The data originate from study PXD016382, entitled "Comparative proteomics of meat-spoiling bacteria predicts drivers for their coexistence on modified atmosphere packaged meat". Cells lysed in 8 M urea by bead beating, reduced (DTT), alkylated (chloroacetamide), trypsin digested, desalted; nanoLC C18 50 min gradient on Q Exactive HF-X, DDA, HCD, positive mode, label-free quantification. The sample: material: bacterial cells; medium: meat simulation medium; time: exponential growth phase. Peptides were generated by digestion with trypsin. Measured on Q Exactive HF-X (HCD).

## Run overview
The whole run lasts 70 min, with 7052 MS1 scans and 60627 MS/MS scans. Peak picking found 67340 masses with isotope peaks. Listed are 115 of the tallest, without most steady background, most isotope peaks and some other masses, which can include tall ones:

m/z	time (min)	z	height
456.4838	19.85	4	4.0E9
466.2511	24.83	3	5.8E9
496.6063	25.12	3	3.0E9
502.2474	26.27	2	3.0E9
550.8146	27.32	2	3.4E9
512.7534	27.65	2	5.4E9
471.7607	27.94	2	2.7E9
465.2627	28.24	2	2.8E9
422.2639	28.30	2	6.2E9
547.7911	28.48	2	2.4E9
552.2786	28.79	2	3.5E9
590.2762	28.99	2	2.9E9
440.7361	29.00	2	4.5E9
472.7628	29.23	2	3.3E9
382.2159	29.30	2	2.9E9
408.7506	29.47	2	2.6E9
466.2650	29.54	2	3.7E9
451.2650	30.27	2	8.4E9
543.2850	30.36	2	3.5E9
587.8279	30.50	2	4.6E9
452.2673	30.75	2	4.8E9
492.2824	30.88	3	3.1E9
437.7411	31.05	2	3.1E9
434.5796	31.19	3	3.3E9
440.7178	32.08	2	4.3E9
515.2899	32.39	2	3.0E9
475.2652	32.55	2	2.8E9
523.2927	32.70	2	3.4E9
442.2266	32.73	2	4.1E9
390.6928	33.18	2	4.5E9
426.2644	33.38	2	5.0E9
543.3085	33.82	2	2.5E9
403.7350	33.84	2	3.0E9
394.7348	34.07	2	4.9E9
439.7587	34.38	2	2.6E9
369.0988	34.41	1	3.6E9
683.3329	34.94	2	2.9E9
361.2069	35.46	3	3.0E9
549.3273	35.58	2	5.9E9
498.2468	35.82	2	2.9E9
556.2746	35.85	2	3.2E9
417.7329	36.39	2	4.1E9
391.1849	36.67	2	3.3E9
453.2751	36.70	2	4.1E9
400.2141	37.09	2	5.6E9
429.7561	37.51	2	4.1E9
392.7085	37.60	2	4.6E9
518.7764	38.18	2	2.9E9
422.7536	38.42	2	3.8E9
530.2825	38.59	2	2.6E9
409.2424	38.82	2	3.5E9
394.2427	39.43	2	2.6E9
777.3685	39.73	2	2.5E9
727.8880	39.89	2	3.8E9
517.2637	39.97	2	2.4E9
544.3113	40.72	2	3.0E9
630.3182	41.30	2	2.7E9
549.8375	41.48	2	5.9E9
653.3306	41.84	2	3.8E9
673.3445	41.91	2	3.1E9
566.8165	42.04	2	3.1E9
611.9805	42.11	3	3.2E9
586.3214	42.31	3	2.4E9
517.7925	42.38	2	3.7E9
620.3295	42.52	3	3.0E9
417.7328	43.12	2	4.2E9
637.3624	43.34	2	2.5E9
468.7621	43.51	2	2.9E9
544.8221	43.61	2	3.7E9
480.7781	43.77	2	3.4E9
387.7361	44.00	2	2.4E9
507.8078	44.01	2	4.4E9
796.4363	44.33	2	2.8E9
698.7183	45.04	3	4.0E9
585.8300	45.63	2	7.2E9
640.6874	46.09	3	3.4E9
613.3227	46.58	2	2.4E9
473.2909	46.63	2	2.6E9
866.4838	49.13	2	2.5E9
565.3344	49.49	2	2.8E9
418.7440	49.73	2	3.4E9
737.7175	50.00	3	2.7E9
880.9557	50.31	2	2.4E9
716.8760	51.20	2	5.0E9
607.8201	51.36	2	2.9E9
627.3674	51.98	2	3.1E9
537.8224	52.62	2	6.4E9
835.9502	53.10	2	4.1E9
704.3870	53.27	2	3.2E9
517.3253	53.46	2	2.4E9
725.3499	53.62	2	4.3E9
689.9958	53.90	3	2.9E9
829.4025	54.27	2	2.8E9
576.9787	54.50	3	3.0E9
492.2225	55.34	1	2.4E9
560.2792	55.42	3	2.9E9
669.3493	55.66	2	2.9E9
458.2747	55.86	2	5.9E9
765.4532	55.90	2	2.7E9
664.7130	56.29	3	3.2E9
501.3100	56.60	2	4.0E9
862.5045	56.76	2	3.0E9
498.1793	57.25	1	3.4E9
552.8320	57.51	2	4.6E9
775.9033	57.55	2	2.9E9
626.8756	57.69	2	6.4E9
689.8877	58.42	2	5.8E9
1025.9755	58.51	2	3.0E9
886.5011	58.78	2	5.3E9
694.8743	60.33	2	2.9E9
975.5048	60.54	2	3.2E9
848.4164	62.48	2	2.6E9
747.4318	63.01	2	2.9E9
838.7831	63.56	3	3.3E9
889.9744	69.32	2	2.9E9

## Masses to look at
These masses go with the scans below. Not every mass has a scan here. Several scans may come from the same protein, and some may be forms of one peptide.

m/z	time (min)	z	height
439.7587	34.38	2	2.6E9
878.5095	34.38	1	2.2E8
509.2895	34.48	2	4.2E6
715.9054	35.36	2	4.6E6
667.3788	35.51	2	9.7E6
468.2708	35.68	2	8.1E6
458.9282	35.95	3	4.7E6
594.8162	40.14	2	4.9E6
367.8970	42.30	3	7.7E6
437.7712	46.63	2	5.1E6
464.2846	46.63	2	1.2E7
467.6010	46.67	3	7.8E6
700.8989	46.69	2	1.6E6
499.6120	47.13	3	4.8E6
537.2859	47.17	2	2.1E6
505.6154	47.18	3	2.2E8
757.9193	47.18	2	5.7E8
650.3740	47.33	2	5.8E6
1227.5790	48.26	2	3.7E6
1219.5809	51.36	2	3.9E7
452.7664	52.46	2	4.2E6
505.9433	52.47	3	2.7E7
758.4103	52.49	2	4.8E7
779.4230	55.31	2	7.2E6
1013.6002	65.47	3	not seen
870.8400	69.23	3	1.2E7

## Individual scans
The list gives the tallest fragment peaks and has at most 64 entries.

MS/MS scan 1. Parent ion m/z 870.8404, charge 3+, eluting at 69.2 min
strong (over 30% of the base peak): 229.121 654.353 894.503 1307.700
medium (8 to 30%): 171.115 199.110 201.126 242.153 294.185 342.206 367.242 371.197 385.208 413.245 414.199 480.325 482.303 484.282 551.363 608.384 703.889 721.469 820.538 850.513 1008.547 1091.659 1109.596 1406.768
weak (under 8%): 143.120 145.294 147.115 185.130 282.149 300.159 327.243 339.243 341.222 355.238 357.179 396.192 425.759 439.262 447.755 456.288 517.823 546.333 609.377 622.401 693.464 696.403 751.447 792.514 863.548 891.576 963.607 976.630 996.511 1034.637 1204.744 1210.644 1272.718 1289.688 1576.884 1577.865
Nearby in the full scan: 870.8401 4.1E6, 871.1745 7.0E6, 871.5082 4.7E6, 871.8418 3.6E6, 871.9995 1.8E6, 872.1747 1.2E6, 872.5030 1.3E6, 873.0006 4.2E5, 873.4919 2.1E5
Proposed peptide: VELAAPLGVLAGIVPTTNPTSTTIFK
Est. probability: 99%
Source protein: Aldehyde-alcohol dehydrogenase (adhE, A0ABS7V234)
Peak assignments:
  147.12 y1
  294.19 y2
  696.40 y6
  894.50 y8
  447.76 y8++
  1008.55 y9
  1109.60 y10
  1210.64 y11
  1307.70 y12
  654.35 y12++
  1406.77 y13
  703.89 y13++
  1576.88 y15
  229.12 b2
  342.21 b3
  413.25 b4
  484.28 b5
  751.45 b8
  850.51 b9
  963.61 b10
  1034.64 b11
  1091.66 b12
  1204.74 b13
  1289.69 y12-H2O
  201.13 a2
  456.29 a5
  143.12 internal-LG-CO
  171.12 internal-LG
  185.13 internal-LA
  199.11 internal-PT
  242.15 internal-LAG
  282.15 internal-PTT-H2O
  300.16 internal-PTT
  341.22 internal-GVLA
  355.24 internal-LAGI
  480.33 internal-PLGVL
  551.36 internal-PLGVLA

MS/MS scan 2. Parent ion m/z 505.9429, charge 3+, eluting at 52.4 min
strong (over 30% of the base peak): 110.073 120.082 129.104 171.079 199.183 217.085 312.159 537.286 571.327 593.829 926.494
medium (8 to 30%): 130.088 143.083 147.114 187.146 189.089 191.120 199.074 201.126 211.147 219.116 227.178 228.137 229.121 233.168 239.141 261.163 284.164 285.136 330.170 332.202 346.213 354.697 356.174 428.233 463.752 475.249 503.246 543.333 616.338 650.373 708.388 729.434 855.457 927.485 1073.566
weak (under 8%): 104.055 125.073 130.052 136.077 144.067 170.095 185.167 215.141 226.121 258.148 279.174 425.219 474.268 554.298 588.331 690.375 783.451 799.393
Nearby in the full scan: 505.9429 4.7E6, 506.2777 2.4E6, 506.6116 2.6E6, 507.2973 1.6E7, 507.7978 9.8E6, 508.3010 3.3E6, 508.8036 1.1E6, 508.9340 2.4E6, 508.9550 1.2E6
Proposed peptide: N[Deamidated]TIIFAFHPQAQK
Est. probability: 98%
Source protein: Aldehyde-alcohol dehydrogenase (adhE, A0ABS7V234)
Peak assignments:
  147.11 y1
  346.21 y3
  474.27 y4
  571.33 y5
  708.39 y6
  354.70 y6++
  855.46 y7
  428.23 y7++
  926.49 y8
  463.75 y8++
  1073.57 y9
  537.29 y9++
  593.83 y10++
  650.37 y11++
  217.09 b2
  330.17 b3
  129.10 y1-H2O
  130.09 y1-NH3
  258.15 y2-NH3
  554.30 y5-NH3
  199.07 b2-H2O
  312.16 b3-H2O
  927.49 b8-H2O
  189.09 a2
  187.15 internal-TI-CO
  191.12 internal-FA-CO
  199.18 internal-II-CO
  215.14 internal-TI
  219.12 internal-FA
  226.12 internal-PQ
  227.18 internal-II
  233.17 internal-IF-CO
  261.16 internal-IF
  285.14 internal-FH
  332.20 internal-IFA
  356.17 internal-AFH
  425.22 internal-PQAQ
  503.25 internal-FAFH
  110.07 H immonium
  120.08 F immonium

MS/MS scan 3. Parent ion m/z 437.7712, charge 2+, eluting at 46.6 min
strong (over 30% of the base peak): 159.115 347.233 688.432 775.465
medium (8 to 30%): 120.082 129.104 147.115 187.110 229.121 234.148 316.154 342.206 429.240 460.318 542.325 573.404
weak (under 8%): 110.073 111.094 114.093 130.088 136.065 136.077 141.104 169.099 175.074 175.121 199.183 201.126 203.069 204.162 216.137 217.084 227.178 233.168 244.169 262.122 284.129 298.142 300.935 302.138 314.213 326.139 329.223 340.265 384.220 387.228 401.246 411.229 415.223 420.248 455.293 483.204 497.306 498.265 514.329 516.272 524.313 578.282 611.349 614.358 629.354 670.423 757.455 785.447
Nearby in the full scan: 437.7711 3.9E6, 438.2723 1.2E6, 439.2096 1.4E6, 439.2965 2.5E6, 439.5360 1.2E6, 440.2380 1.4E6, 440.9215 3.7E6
Proposed peptide: VSDLLLSK
Est. probability: 99%
Source protein: Aldehyde-alcohol dehydrogenase (adhE, A0ABS7V234)
Peak assignments:
  147.12 y1
  234.15 y2
  347.23 y3
  460.32 y4
  573.40 y5
  688.43 y6
  775.47 y7
  187.11 b2
  302.14 b3
  415.22 b4
  129.10 y1-H2O
  130.09 y1-NH3
  216.14 y2-H2O
  329.22 y3-H2O
  670.42 y6-H2O
  757.46 y7-H2O
  169.10 b2-H2O
  284.13 b3-H2O
  159.12 a2
  387.23 a4
  175.07 internal-SD-CO
  199.18 internal-LL-CO
  201.13 internal-LS
  203.07 internal-SD
  227.18 internal-LL
  229.12 internal-DL
  298.14 internal-SDL-H2O
  314.21 internal-LLS
  316.15 internal-SDL
  340.27 internal-LLL
  342.21 internal-DLL
  429.24 internal-SDLL
  455.29 internal-DLLL

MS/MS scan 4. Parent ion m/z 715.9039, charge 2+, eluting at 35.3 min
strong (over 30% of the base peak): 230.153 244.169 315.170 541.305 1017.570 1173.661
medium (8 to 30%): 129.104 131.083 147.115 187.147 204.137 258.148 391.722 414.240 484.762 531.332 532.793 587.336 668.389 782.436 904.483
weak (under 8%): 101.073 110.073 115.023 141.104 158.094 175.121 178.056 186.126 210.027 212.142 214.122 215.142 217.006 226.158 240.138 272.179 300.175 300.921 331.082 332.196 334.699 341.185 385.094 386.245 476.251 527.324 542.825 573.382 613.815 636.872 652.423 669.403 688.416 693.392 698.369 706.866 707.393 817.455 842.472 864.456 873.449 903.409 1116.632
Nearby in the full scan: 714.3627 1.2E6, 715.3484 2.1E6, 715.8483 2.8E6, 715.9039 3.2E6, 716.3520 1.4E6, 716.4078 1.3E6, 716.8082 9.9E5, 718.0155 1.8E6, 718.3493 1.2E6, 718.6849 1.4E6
Proposed peptide: [Carbamidomethyl]-TVGVISEDKIQGK
Est. probability: 85%
Source protein: Aldehyde-alcohol dehydrogenase (adhE, A0ABS7V234)
Peak assignments:
  147.12 y1
  204.14 y2
  332.20 y3
  573.38 y5
  817.46 y7
  904.48 y8
  1017.57 y9
  1116.63 y10
  1173.66 y11
  587.34 y11++
  636.87 y12++
  258.15 b2
  315.17 b3
  414.24 b4
  527.32 b5
  129.10 y1-H2O
  186.13 y2-H2O
  240.14 b2-H2O
  484.76 b9-H2O++
  541.31 b10-H2O++
  131.08 a1
  230.15 a2
  386.25 a4
  707.39 precursor-NH3++
  101.07 Q immonium

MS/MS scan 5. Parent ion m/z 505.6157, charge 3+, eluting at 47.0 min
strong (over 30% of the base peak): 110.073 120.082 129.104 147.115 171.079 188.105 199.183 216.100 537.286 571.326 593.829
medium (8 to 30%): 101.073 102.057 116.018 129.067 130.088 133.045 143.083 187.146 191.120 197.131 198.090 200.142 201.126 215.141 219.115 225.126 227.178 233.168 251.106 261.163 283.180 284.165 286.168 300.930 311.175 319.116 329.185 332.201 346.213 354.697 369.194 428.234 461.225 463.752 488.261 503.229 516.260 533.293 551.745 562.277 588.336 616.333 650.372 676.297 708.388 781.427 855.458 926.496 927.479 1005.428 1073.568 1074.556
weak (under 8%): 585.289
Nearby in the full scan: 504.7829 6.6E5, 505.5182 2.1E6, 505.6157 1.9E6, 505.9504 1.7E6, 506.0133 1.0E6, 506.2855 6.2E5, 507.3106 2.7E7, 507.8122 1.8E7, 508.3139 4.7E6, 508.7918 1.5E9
Relative to scan 2, this peptide measures about 0.98 Da lighter. The peaks in common include scan 2's y7, y7++, y8, y8++, y9, y9++, y10++ and y11++. Shifted by that mass: scan 2's b2 to 216.10, b3 to 329.19.
Proposed peptide: NTIIFAFHPQAQK
Est. probability: 99%
Source protein: Aldehyde-alcohol dehydrogenase (adhE, A0ABS7V234)
Peak assignments:
  147.12 y1
  346.21 y3
  571.33 y5
  286.17 y5++
  708.39 y6
  354.70 y6++
  855.46 y7
  428.23 y7++
  926.50 y8
  463.75 y8++
  1073.57 y9
  537.29 y9++
  593.83 y10++
  650.37 y11++
  216.10 b2
  329.19 b3
  129.10 y1-H2O
  130.09 y1-NH3
  198.09 b2-H2O
  311.18 b3-H2O
  927.48 b8-NH3
  188.11 a2
  187.15 internal-TI-CO
  191.12 internal-FA-CO
  197.13 internal-TI-H2O
  199.18 internal-II-CO
  215.14 internal-TI
  219.12 internal-FA
  227.18 internal-II
  233.17 internal-IF-CO
  261.16 internal-IF
  332.20 internal-IFA
  101.07 Q immonium
  110.07 H immonium
  120.08 F immonium

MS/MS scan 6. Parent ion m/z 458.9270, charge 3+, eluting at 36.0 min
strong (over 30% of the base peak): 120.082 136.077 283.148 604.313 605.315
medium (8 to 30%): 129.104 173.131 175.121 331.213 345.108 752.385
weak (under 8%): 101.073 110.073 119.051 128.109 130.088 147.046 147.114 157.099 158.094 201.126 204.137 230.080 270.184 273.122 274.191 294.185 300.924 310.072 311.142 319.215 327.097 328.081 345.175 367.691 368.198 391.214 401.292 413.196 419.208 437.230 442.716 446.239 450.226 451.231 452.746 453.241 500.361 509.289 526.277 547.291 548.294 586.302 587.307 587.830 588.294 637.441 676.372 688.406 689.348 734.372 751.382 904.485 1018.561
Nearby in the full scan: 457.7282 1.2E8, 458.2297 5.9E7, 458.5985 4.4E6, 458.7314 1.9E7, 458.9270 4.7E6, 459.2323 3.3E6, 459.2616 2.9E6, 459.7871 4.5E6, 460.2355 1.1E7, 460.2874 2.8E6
Proposed peptide: unassigned

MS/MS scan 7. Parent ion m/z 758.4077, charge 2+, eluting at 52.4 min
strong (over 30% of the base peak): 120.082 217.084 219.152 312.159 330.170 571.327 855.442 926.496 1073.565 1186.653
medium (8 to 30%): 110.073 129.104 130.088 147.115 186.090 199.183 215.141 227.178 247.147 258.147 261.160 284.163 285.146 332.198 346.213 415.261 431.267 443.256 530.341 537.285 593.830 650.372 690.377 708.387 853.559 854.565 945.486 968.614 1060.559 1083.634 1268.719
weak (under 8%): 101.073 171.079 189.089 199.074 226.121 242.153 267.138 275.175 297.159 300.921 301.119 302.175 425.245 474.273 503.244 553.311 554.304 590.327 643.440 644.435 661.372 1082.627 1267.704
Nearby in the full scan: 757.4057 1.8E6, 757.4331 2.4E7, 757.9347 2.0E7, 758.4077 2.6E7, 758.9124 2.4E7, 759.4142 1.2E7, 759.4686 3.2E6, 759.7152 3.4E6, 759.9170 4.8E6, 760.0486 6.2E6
Same neutral mass as scan 2, in a different charge state and at about the same time. Recurring here: that scan's y4, y5, y6, y8, y9, y9++, y10++ and y11++.
Proposed peptide: N[Deamidated]TIIFAFHPQAQK
Est. probability: 99%
Source protein: Aldehyde-alcohol dehydrogenase (adhE, A0ABS7V234)
Peak assignments:
  147.12 y1
  275.18 y2
  346.21 y3
  474.27 y4
  571.33 y5
  708.39 y6
  926.50 y8
  1073.57 y9
  537.29 y9++
  1186.65 y10
  593.83 y10++
  650.37 y11++
  217.08 b2
  330.17 b3
  443.26 b4
  590.33 b5
  945.49 b8
  129.10 y1-H2O
  130.09 y1-NH3
  258.15 y2-NH3
  554.30 y5-NH3
  199.07 b2-H2O
  312.16 b3-H2O
  425.25 b4-H2O
  189.09 a2
  302.18 a3
  415.26 a4
  199.18 internal-II-CO
  215.14 internal-TI
  226.12 internal-PQ
  227.18 internal-II
  297.16 internal-PQA
  503.24 internal-FAFH
  101.07 Q immonium
  110.07 H immonium
  120.08 F immonium

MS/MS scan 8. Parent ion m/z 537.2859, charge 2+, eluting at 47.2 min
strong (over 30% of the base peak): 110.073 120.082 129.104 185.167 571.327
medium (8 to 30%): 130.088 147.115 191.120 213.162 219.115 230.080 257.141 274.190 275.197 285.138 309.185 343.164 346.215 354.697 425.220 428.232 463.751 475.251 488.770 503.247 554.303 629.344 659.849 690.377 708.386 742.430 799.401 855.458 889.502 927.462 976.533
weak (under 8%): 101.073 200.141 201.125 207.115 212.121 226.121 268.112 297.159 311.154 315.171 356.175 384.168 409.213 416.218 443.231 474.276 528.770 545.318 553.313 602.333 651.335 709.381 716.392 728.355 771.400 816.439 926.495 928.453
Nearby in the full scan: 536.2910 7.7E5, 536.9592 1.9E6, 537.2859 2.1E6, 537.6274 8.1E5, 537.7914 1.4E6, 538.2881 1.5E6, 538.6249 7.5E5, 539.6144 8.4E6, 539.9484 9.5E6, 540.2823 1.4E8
Compared with scan 5, the neutral mass is about 441.27 Da lighter. The peaks in common include scan 5's y3, y5, y6, y6++, y7, y7++, y8 and y8++.
Proposed peptide: FAFHPQAQK
Est. probability: 99%
Source protein: Aldehyde-alcohol dehydrogenase (adhE, A0ABS7V234)
Peak assignments:
  147.12 y1
  346.22 y3
  474.28 y4
  571.33 y5
  708.39 y6
  354.70 y6++
  855.46 y7
  428.23 y7++
  926.50 y8
  463.75 y8++
  219.12 b2
  503.25 b4
  728.36 b6
  799.40 b7
  927.46 b8
  129.10 y1-H2O
  130.09 y1-NH3
  554.30 y5-NH3
  191.12 a2
  475.25 a4
  771.40 a7
  528.77 precursor-NH3++
  226.12 internal-PQ
  257.14 internal-FH-CO
  285.14 internal-FH
  297.16 internal-PQA
  356.18 internal-AFH
  425.22 internal-PQAQ
  101.07 Q immonium
  110.07 H immonium
  120.08 F immonium

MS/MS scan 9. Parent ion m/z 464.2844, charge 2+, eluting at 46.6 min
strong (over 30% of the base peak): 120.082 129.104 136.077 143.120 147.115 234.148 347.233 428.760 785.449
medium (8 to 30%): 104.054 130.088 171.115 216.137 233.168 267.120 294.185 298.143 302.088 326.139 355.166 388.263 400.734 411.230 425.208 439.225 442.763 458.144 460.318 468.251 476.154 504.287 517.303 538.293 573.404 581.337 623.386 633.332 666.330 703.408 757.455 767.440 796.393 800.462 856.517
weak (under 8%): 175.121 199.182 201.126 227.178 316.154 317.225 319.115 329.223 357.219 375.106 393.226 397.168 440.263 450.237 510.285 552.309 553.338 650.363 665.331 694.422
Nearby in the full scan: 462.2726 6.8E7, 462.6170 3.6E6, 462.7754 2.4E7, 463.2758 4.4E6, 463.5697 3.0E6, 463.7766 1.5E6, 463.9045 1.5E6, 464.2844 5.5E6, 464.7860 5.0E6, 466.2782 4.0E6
Proposed peptide: AVS[Dehydrated]DLLLSK
Est. probability: 45%
Lower-ranked matches: AVSD[Dehydrated]LLLSK (45%)
Same sequence; the site is what is uncertain.
Source protein: Aldehyde-alcohol dehydrogenase (adhE, A0ABS7V234)
Peak assignments, taking the likeliest candidate:
  147.12 y1
  234.15 y2
  347.23 y3
  460.32 y4
  573.40 y5
  757.46 y7
  856.52 y8
  171.12 b2
  355.17 b4
  468.25 b5
  581.34 b6
  694.42 b7
  129.10 y1-H2O
  130.09 y1-NH3
  216.14 y2-H2O
  329.22 y3-H2O
  450.24 b5-H2O
  143.12 a2
  553.34 a6
  199.18 internal-LL-CO
  201.13 internal-LS
  227.18 internal-LL
  298.14 internal-S[Dehydrated]DL
  411.23 internal-S[Dehydrated]DLL

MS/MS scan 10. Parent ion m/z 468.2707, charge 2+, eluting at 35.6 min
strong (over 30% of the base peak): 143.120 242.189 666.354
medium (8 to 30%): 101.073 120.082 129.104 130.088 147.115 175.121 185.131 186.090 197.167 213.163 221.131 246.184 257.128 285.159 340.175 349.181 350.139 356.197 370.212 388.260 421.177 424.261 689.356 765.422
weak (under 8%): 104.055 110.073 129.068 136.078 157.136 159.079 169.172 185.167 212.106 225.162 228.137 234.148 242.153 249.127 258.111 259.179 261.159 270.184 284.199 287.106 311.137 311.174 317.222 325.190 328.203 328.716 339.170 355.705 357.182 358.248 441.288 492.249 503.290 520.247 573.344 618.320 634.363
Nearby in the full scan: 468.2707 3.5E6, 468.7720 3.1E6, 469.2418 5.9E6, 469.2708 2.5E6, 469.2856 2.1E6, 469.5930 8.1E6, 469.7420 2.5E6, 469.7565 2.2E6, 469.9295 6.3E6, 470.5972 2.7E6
Proposed peptide: [Carbamidomethyl]-IVYDAAVK
Est. probability: 85%
Source protein: Aldehyde-alcohol dehydrogenase (adhE, A0ABS7V234)
Peak assignments:
  147.12 y1
  246.18 y2
  317.22 y3
  388.26 y4
  503.29 y5
  666.35 y6
  765.42 y7
  270.18 b2
  129.10 y1-H2O
  130.09 y1-NH3
  143.12 a1
  242.19 a2
  242.15 internal-AAV
  258.11 internal-DAA
  350.14 internal-YDA
  357.18 internal-DAAV
  421.18 internal-YDAA
  136.08 Y immonium

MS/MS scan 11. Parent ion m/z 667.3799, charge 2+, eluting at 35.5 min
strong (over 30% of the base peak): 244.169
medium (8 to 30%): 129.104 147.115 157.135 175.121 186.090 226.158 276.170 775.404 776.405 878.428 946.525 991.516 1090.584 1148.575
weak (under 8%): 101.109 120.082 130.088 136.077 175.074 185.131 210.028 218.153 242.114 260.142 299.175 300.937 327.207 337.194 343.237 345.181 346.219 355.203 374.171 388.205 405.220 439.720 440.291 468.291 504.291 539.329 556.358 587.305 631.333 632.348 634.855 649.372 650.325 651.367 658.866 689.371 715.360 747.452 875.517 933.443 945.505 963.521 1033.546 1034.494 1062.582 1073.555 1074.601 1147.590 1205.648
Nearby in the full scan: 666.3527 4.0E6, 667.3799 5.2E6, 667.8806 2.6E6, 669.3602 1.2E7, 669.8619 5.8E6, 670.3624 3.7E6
Proposed peptide: KMQAQGAYLVPK
Est. probability: 99%
Source protein: Aldehyde-alcohol dehydrogenase (adhE, A0ABS7V234)
Peak assignments:
  147.12 y1
  244.17 y2
  343.24 y3
  747.45 y7
  875.52 y8
  1074.60 y10
  1205.65 y11
  260.14 b2
  388.21 b3
  587.31 b5
  715.36 b7
  878.43 b8
  439.72 b8++
  991.52 b9
  1090.58 b10
  129.10 y1-H2O
  130.09 y1-NH3
  226.16 y2-H2O
  1073.56 b10-NH3
  101.11 a1
  963.52 a9
  1062.58 a10
  658.87 precursor-NH3++
  186.09 internal-QG
  405.22 internal-GAYL
  136.08 Y immonium

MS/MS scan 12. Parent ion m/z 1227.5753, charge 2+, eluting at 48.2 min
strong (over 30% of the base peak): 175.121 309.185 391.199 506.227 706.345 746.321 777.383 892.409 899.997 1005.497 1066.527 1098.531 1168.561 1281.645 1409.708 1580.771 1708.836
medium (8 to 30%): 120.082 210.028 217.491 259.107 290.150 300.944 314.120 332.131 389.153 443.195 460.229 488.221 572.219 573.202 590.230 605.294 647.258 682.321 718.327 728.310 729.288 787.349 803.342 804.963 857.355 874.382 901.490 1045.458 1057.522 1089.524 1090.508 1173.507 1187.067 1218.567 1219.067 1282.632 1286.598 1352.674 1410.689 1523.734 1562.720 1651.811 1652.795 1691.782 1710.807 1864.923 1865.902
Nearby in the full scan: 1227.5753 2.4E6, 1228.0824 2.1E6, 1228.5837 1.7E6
Proposed peptide: SGNPSM[Oxidation]GVGAGNGAIYLDATVDTDR
Est. probability: 99%
Source protein: Aldehyde-alcohol dehydrogenase (adhE, A0ABS7V234)
Peak assignments:
  175.12 y1
  290.15 y2
  391.20 y3
  506.23 y4
  605.29 y5
  706.35 y6
  777.38 y7
  892.41 y8
  1005.50 y9
  1168.56 y10
  1281.65 y11
  1352.67 y12
  1409.71 y13
  1580.77 y15
  1651.81 y16
  1708.84 y17
  1864.92 y19
  1098.53 y22++
  259.11 b3
  443.20 b5
  590.23 b6
  647.26 b7
  746.32 b8
  803.34 b9
  874.38 b10
  1045.46 b12
  1173.51 b14
  1286.60 b15
  488.22 y4-H2O
  1066.53 y22-CH4SO++
  1089.52 y22-H2O++
  572.22 b6-H2O
  573.20 b6-NH3
  682.32 b8-CH4SO
  728.31 b8-H2O
  857.36 b10-NH3
  718.33 a8
  1218.57 precursor-H2O++
  1219.07 precursor-NH3++
  314.12 internal-PSM[Oxidation]-H2O
  332.13 internal-PSM[Oxidation]
  389.15 internal-PSM[Oxidation]G

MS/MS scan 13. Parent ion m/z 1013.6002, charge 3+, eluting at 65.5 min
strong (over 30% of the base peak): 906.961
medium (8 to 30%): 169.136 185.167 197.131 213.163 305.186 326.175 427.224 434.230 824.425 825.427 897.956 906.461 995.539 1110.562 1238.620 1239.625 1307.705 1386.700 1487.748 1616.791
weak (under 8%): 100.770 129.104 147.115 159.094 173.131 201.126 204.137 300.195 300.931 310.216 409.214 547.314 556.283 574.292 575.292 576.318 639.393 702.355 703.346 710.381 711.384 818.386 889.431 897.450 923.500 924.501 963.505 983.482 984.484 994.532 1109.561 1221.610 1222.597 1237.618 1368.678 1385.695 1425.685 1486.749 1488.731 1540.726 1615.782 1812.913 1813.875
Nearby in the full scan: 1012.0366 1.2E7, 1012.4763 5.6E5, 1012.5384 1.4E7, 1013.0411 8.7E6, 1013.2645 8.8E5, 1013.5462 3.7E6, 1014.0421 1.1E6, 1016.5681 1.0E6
Proposed peptide: unassigned

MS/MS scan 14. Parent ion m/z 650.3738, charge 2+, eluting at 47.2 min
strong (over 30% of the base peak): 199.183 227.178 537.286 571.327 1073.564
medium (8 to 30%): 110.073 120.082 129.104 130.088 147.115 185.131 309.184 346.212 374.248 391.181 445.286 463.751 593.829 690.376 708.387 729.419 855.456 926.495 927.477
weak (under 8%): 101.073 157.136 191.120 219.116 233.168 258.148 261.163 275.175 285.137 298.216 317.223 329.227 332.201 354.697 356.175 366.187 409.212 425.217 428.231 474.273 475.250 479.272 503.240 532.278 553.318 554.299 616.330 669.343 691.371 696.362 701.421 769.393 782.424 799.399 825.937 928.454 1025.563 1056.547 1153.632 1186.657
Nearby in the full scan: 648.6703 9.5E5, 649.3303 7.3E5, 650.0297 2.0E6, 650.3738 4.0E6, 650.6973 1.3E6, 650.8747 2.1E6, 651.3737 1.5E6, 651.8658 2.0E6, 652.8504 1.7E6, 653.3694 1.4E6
Compared with scan 5, this peptide measures about 215.09 Da lighter. The peaks in common include that scan's y6++, y7, y7++, y8, y8++, y9, y9++ and y10++.
Proposed peptide: IIFAFHPQAQK
Est. probability: 99%
Source protein: Aldehyde-alcohol dehydrogenase (adhE, A0ABS7V234)
Peak assignments:
  147.12 y1
  275.18 y2
  346.21 y3
  474.27 y4
  571.33 y5
  708.39 y6
  354.70 y6++
  855.46 y7
  428.23 y7++
  926.50 y8
  463.75 y8++
  1073.56 y9
  537.29 y9++
  1186.66 y10
  593.83 y10++
  227.18 b2
  374.25 b3
  445.29 b4
  729.42 b6
  1025.56 b9
  1153.63 b10
  129.10 y1-H2O
  130.09 y1-NH3
  258.15 y2-NH3
  554.30 y5-NH3
  1056.55 y9-NH3
  199.18 a2
  701.42 a6
  191.12 internal-FA-CO
  219.12 internal-FA
  233.17 internal-IF-CO
  261.16 internal-IF
  285.14 internal-FH
  332.20 internal-IFA
  356.18 internal-AFH
  366.19 internal-FAF
  425.22 internal-PQAQ
  479.27 internal-IFAF
  101.07 Q immonium
  110.07 H immonium
  120.08 F immonium

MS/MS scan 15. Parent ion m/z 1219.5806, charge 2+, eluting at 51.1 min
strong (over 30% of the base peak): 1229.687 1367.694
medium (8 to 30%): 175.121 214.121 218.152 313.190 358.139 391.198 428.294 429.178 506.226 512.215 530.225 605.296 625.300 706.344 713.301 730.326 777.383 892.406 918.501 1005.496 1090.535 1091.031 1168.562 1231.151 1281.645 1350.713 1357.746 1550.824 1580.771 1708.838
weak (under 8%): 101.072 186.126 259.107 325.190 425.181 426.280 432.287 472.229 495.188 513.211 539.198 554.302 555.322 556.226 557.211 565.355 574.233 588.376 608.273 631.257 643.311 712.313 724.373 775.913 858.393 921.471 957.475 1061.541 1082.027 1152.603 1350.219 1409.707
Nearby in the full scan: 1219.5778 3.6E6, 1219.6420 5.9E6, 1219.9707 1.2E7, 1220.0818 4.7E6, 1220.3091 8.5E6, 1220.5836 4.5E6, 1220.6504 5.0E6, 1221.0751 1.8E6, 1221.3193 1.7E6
Against scan 12, this peptide measures about 15.99 Da lighter. The peaks in common include that scan's y7, y8, y9, y10, y11, y13, y15 and y17. Moved by the same mass, divided by the ion's charge: scan 12's b6 to 574.23, b7 to 631.26, b8 to 730.33, b10 to 858.39, y22++ to 1090.54.
Proposed peptide: SGNPSMGVGAGNGAIYLDATVDTDR
Est. probability: 99%
Source protein: Aldehyde-alcohol dehydrogenase (adhE, A0ABS7V234)
Peak assignments:
  175.12 y1
  391.20 y3
  506.23 y4
  605.30 y5
  706.34 y6
  777.38 y7
  892.41 y8
  1005.50 y9
  1168.56 y10
  1281.65 y11
  1409.71 y13
  1580.77 y15
  1708.84 y17
  1090.54 y22++
  259.11 b3
  574.23 b6
  631.26 b7
  730.33 b8
  858.39 b10
  1082.03 y22-NH3++
  425.18 b5-H2O
  556.23 b6-H2O
  557.21 b6-NH3
  712.31 b8-H2O
  713.30 b8-NH3
  214.12 internal-GVG
  472.23 internal-PSMGV
  1091.03 y22++ 13C

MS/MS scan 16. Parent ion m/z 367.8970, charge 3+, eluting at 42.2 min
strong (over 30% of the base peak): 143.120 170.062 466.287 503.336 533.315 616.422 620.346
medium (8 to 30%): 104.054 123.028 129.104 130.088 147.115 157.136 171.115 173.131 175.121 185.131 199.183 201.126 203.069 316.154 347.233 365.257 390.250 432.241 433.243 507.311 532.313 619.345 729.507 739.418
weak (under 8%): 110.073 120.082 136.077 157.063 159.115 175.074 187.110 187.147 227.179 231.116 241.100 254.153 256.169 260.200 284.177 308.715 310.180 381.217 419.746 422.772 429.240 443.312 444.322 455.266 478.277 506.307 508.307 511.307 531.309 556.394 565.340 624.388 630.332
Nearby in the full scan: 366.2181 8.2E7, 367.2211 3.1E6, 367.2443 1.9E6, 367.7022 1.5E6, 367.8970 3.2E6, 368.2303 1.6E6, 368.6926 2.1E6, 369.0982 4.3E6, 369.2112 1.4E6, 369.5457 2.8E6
Proposed peptide: AVSDLLLSKR
Est. probability: 99%
Source protein: Aldehyde-alcohol dehydrogenase (adhE, A0ABS7V234)
Peak assignments:
  175.12 y1
  390.25 y3
  503.34 y4
  616.42 y5
  308.72 y5++
  729.51 y6
  365.26 y6++
  422.77 y7++
  466.29 y8++
  171.12 b2
  507.31 y9-NH3++
  143.12 a2
  316.15 internal-SDL
  429.24 internal-SDLL

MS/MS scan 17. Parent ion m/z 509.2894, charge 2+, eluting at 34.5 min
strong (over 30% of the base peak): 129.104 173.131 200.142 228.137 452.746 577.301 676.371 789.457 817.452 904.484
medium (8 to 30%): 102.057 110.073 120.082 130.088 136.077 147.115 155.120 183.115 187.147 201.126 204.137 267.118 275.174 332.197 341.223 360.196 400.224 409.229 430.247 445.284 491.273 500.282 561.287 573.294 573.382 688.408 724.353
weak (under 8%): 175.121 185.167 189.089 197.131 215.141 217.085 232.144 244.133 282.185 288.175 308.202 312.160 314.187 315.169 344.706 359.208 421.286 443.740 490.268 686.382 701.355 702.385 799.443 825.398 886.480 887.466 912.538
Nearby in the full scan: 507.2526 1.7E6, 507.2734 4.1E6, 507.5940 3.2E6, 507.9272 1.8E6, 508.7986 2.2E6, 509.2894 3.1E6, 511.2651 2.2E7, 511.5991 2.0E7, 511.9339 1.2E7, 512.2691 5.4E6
Compared with scan 4, the neutral mass is about 413.23 Da lighter. Shared peaks include that scan's y1, y2, y3, y5, y7 and y8.
Proposed peptide: ISEDKIQGK
Est. probability: 99%
Source protein: Aldehyde-alcohol dehydrogenase (adhE, A0ABS7V234)
Peak assignments:
  147.12 y1
  204.14 y2
  332.20 y3
  445.28 y4
  573.38 y5
  688.41 y6
  344.71 y6++
  817.45 y7
  409.23 y7++
  904.48 y8
  452.75 y8++
  201.13 b2
  573.29 b5
  686.38 b6
  129.10 y1-H2O
  130.09 y1-NH3
  314.19 y3-H2O
  315.17 y3-NH3
  799.44 y7-H2O
  400.22 y7-H2O++
  886.48 y8-H2O
  887.47 y8-NH3
  443.74 y8-H2O++
  183.12 b2-H2O
  312.16 b3-H2O
  173.13 a2
  500.28 precursor-H2O++
  189.09 internal-SE-CO
  217.09 internal-SE
  244.13 internal-DK
  102.06 E immonium

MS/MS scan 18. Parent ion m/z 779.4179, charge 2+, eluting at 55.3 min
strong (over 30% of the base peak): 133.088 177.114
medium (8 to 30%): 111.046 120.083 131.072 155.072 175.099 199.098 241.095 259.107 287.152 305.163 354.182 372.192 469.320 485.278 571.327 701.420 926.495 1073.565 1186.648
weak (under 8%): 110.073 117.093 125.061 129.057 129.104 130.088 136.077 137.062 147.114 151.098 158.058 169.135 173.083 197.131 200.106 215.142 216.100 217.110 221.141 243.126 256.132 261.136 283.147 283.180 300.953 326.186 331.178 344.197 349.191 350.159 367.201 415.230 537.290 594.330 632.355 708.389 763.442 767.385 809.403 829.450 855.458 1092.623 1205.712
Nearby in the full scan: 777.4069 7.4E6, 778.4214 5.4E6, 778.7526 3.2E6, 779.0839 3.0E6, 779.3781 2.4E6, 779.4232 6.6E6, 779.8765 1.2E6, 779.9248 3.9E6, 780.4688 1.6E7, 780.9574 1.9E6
Compared with scan 5, the neutral mass is about 43.00 Da heavier. The peaks in common include that scan's y1, y5, y6, y7, y8, y9 and y9++.
Proposed peptide: [Carbamyl]-NTIIFAFHPQAQK
Est. probability: 90%
Source protein: Aldehyde-alcohol dehydrogenase (adhE, A0ABS7V234)
Peak assignments:
  147.11 y1
  571.33 y5
  708.39 y6
  855.46 y7
  926.50 y8
  1073.57 y9
  537.29 y9++
  1186.65 y10
  158.06 b1
  259.11 b2
  372.19 b3
  485.28 b4
  129.10 y1-H2O
  130.09 y1-NH3
  241.10 b2-H2O
  354.18 b3-H2O
  344.20 a3
  110.07 H immonium
  120.08 F immonium

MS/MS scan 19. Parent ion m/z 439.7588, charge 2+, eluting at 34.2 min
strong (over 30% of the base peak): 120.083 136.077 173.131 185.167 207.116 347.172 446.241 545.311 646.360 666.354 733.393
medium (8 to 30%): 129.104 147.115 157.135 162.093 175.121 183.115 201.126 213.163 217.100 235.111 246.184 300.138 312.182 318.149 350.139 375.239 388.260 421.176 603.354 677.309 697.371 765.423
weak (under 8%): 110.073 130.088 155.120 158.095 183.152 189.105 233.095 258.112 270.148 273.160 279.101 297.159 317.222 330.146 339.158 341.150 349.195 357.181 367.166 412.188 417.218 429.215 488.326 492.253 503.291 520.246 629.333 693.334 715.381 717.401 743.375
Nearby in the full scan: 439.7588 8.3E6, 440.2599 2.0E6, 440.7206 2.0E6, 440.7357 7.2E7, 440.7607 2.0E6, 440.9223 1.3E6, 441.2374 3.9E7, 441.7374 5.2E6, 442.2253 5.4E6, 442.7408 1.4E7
Against scan 10, this peptide measures about 57.02 Da lighter. The peaks in common include scan 10's y1, y2, y3, y4, y5, y6 and y7. Shifted by that mass: that scan's b2 to 213.16.
Proposed peptide: IVYDAAVK
Est. probability: 99%
Source protein: Aldehyde-alcohol dehydrogenase (adhE, A0ABS7V234)
Peak assignments:
  147.12 y1
  246.18 y2
  317.22 y3
  388.26 y4
  503.29 y5
  666.35 y6
  765.42 y7
  213.16 b2
  129.10 y1-H2O
  130.09 y1-NH3
  185.17 a2
  258.11 internal-DAA
  350.14 internal-YDA
  357.18 internal-DAAV
  421.18 internal-YDAA
  136.08 Y immonium
Likely also present: FSTVVGDR, charge 2, m/z 440.74; its peaks: y1 175.12, b2 235.11, y3 347.17, y4 446.24, y5 545.31, y6 646.36, y7 733.39

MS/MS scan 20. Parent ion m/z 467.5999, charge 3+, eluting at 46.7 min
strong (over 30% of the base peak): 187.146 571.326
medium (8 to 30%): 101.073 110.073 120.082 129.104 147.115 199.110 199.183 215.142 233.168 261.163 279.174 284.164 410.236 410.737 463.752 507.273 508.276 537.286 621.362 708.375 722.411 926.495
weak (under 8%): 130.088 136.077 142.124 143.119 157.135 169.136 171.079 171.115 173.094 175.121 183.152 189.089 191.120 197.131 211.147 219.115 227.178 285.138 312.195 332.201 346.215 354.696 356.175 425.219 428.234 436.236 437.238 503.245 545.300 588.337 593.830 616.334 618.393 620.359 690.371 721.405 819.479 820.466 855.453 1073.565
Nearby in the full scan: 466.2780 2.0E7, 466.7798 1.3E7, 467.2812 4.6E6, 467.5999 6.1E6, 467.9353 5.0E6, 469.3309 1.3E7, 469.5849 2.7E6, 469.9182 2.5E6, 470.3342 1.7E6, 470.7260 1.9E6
Against scan 14, the neutral mass is about 101.04 Da heavier. Shared peaks include that scan's y6++, y7, y7++, y8, y8++, y9, y9++ and y10++.
Proposed peptide: TIIFAFHPQAQK
Est. probability: 99%
Source protein: Aldehyde-alcohol dehydrogenase (adhE, A0ABS7V234)
Peak assignments:
  147.12 y1
  346.22 y3
  571.33 y5
  354.70 y6++
  855.45 y7
  428.23 y7++
  926.50 y8
  463.75 y8++
  1073.57 y9
  537.29 y9++
  593.83 y10++
  215.14 b2
  129.10 y1-H2O
  130.09 y1-NH3
  197.13 b2-H2O
  187.15 a2
  191.12 internal-FA-CO
  199.18 internal-II-CO
  219.12 internal-FA
  227.18 internal-II
  233.17 internal-IF-CO
  261.16 internal-IF
  285.14 internal-FH
  332.20 internal-IFA
  356.18 internal-AFH
  425.22 internal-PQAQ
  503.25 internal-FAFH
  101.07 Q immonium
  110.07 H immonium
  120.08 F immonium

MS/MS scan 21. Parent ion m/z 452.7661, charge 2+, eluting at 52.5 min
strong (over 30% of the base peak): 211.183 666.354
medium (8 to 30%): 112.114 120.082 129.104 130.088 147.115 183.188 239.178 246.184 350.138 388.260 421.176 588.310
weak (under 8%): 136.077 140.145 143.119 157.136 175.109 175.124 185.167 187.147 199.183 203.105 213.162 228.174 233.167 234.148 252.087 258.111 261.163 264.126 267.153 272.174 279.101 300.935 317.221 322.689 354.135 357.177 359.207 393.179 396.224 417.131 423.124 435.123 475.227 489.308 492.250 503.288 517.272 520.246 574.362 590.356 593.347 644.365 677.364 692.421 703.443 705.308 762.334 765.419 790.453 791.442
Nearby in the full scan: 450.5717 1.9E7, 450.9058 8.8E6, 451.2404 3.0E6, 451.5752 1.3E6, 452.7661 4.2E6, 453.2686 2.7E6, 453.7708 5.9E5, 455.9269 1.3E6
Compared with scan 19, this peptide measures about 26.01 Da heavier. Shared peaks include scan 19's y1, y2, y3, y4, y5, y6 and y7. Moved by the same mass: that scan's b2 to 239.18.
Proposed peptide: [Delta:H(2)C(2)]-IVYDAAVK
Est. probability: 80%
Source protein: Aldehyde-alcohol dehydrogenase (adhE, A0ABS7V234), if the peptide is right
Peak assignments:
  147.12 y1
  246.18 y2
  317.22 y3
  388.26 y4
  503.29 y5
  666.35 y6
  765.42 y7
  239.18 b2
  517.27 b4
  588.31 b5
  129.10 y1-H2O
  130.09 y1-NH3
  228.17 y2-H2O
  112.11 a1
  211.18 a2
  258.11 internal-DAA
  279.10 internal-YD
  350.14 internal-YDA
  421.18 internal-YDAA
  136.08 Y immonium

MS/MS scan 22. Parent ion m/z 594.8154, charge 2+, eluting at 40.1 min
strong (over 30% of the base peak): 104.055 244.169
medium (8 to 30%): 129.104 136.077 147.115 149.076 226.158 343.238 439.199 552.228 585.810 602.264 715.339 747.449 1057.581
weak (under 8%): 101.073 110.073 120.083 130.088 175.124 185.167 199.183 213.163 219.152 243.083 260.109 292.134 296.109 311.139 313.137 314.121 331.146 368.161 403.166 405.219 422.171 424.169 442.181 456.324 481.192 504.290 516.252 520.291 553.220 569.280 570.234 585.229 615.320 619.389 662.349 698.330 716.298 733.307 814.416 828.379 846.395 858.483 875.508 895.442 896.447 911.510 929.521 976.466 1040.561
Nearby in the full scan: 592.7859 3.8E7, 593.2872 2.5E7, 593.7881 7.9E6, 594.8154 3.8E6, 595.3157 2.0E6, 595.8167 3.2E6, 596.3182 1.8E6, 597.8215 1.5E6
Relative to scan 11, the neutral mass is about 145.13 Da lighter. Shared peaks include scan 11's y1, y2, y3 and y7. Moved by the same mass: scan 11's b5 to 442.18 (b4 here), b8 to 733.31 (b7 here), b9 to 846.40 (b8 here).
Proposed peptide: MQAQ[Ammonia-loss]GAYLVPK
Est. probability: 65%
Source protein: Aldehyde-alcohol dehydrogenase (adhE, A0ABS7V234), if the peptide is right
Peak assignments:
  147.12 y1
  244.17 y2
  343.24 y3
  456.32 y4
  619.39 y5
  747.45 y7
  858.48 y8
  929.52 y9
  1057.58 y10
  260.11 b2
  331.15 b3
  442.18 b4
  733.31 b7
  846.40 b8
  129.10 y1-H2O
  130.09 y1-NH3
  226.16 y2-H2O
  1040.56 y10-NH3
  243.08 b2-NH3
  313.14 b3-H2O
  314.12 b3-NH3
  424.17 b4-H2O
  481.19 b5-H2O
  552.23 b6-H2O
  553.22 b6-NH3
  828.38 b8-H2O
  585.81 precursor-H2O++
  185.17 internal-LV-CO
  213.16 internal-LV
  292.13 internal-GAY
  311.14 internal-QAQ[Ammonia-loss]
  368.16 internal-QAQ[Ammonia-loss]G
  403.17 internal-Q[Ammonia-loss]GAY
  405.22 internal-GAYL
  101.07 Q immonium
  104.06 M immonium
  136.08 Y immonium

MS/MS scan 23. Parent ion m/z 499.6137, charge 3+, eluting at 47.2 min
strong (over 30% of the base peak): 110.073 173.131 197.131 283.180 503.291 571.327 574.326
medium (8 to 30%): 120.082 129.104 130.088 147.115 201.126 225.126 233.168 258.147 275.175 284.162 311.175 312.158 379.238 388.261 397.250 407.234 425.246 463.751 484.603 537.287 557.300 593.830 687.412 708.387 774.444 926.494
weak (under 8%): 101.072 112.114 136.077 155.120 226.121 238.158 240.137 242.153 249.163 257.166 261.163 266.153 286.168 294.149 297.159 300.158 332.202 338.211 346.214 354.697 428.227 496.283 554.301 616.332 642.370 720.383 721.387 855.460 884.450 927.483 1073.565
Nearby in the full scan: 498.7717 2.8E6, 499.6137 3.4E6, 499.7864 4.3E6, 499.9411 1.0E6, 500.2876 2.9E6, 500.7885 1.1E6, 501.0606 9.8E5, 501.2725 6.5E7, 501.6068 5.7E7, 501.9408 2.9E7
Compared with scan 5, this peptide measures about 18.01 Da lighter. Shared peaks include scan 5's y5++, y6, y6++, y7, y7++, y9, y9++ and y10++. Shifted by that mass: scan 5's b3 to 311.18.
Proposed peptide: NT[Dehydrated]IIFAFHPQAQK
Est. probability: 85%
Source protein: Aldehyde-alcohol dehydrogenase (adhE, A0ABS7V234)
Peak assignments:
  147.12 y1
  275.18 y2
  346.21 y3
  286.17 y5++
  708.39 y6
  354.70 y6++
  855.46 y7
  428.23 y7++
  1073.57 y9
  537.29 y9++
  593.83 y10++
  311.18 b3
  571.33 b5
  642.37 b6
  926.49 b8
  463.75 b8++
  129.10 y1-H2O
  130.09 y1-NH3
  257.17 y2-H2O
  258.15 y2-NH3
  294.15 b3-NH3
  407.23 b4-NH3
  554.30 b5-NH3
  283.18 a3
  297.16 internal-PQA
  332.20 internal-IFA
  101.07 Q immonium
  110.07 H immonium
  120.08 F immonium

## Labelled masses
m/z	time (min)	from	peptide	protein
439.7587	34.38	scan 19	IVYDAAVK	adhE
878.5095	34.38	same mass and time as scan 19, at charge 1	IVYDAAVK	adhE
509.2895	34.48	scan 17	ISEDKIQGK	adhE
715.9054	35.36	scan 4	[Carbamidomethyl]-TVGVISEDKIQGK	adhE
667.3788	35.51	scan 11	KMQAQGAYLVPK	adhE
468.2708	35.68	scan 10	[Carbamidomethyl]-IVYDAAVK	adhE
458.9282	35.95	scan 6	no label	-
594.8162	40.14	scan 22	MQAQ[Ammonia-loss]GAYLVPK (uncertain)	adhE, if the peptide is right
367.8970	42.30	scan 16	AVSDLLLSKR	adhE
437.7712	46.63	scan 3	VSDLLLSK	adhE
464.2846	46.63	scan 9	AVS[Dehydrated]DLLLSK (site uncertain)	adhE
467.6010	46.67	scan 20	TIIFAFHPQAQK	adhE
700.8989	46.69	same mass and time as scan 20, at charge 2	TIIFAFHPQAQK	adhE
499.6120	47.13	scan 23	NT[Dehydrated]IIFAFHPQAQK	adhE
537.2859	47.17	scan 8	FAFHPQAQK	adhE
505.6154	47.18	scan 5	NTIIFAFHPQAQK	adhE
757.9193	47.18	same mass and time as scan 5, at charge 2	NTIIFAFHPQAQK	adhE
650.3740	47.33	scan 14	IIFAFHPQAQK	adhE
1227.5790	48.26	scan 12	SGNPSM[Oxidation]GVGAGNGAIYLDATVDTDR	adhE
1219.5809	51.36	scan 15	SGNPSMGVGAGNGAIYLDATVDTDR	adhE
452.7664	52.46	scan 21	[Delta:H(2)C(2)]-IVYDAAVK (uncertain)	adhE, if the peptide is right
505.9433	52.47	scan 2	N[Deamidated]TIIFAFHPQAQK	adhE
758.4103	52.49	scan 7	N[Deamidated]TIIFAFHPQAQK	adhE
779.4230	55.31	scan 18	[Carbamyl]-NTIIFAFHPQAQK	adhE
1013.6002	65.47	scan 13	no label	-
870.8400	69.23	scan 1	VELAAPLGVLAGIVPTTNPTSTTIFK	adhE

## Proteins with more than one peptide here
- Scans 1, 2, 3, 4, 5, 7, 8, 9, 10, 11, 12, 14, 15, 16, 17, 18, 19, 20 and 23: 13 peptides of Aldehyde-alcohol dehydrogenase (adhE, A0ABS7V234). These scans cover residues 106-144, 153-165, 173-180, 226-260 and 286-297 of its 900 residues. Scans 21 and 22 may belong here too.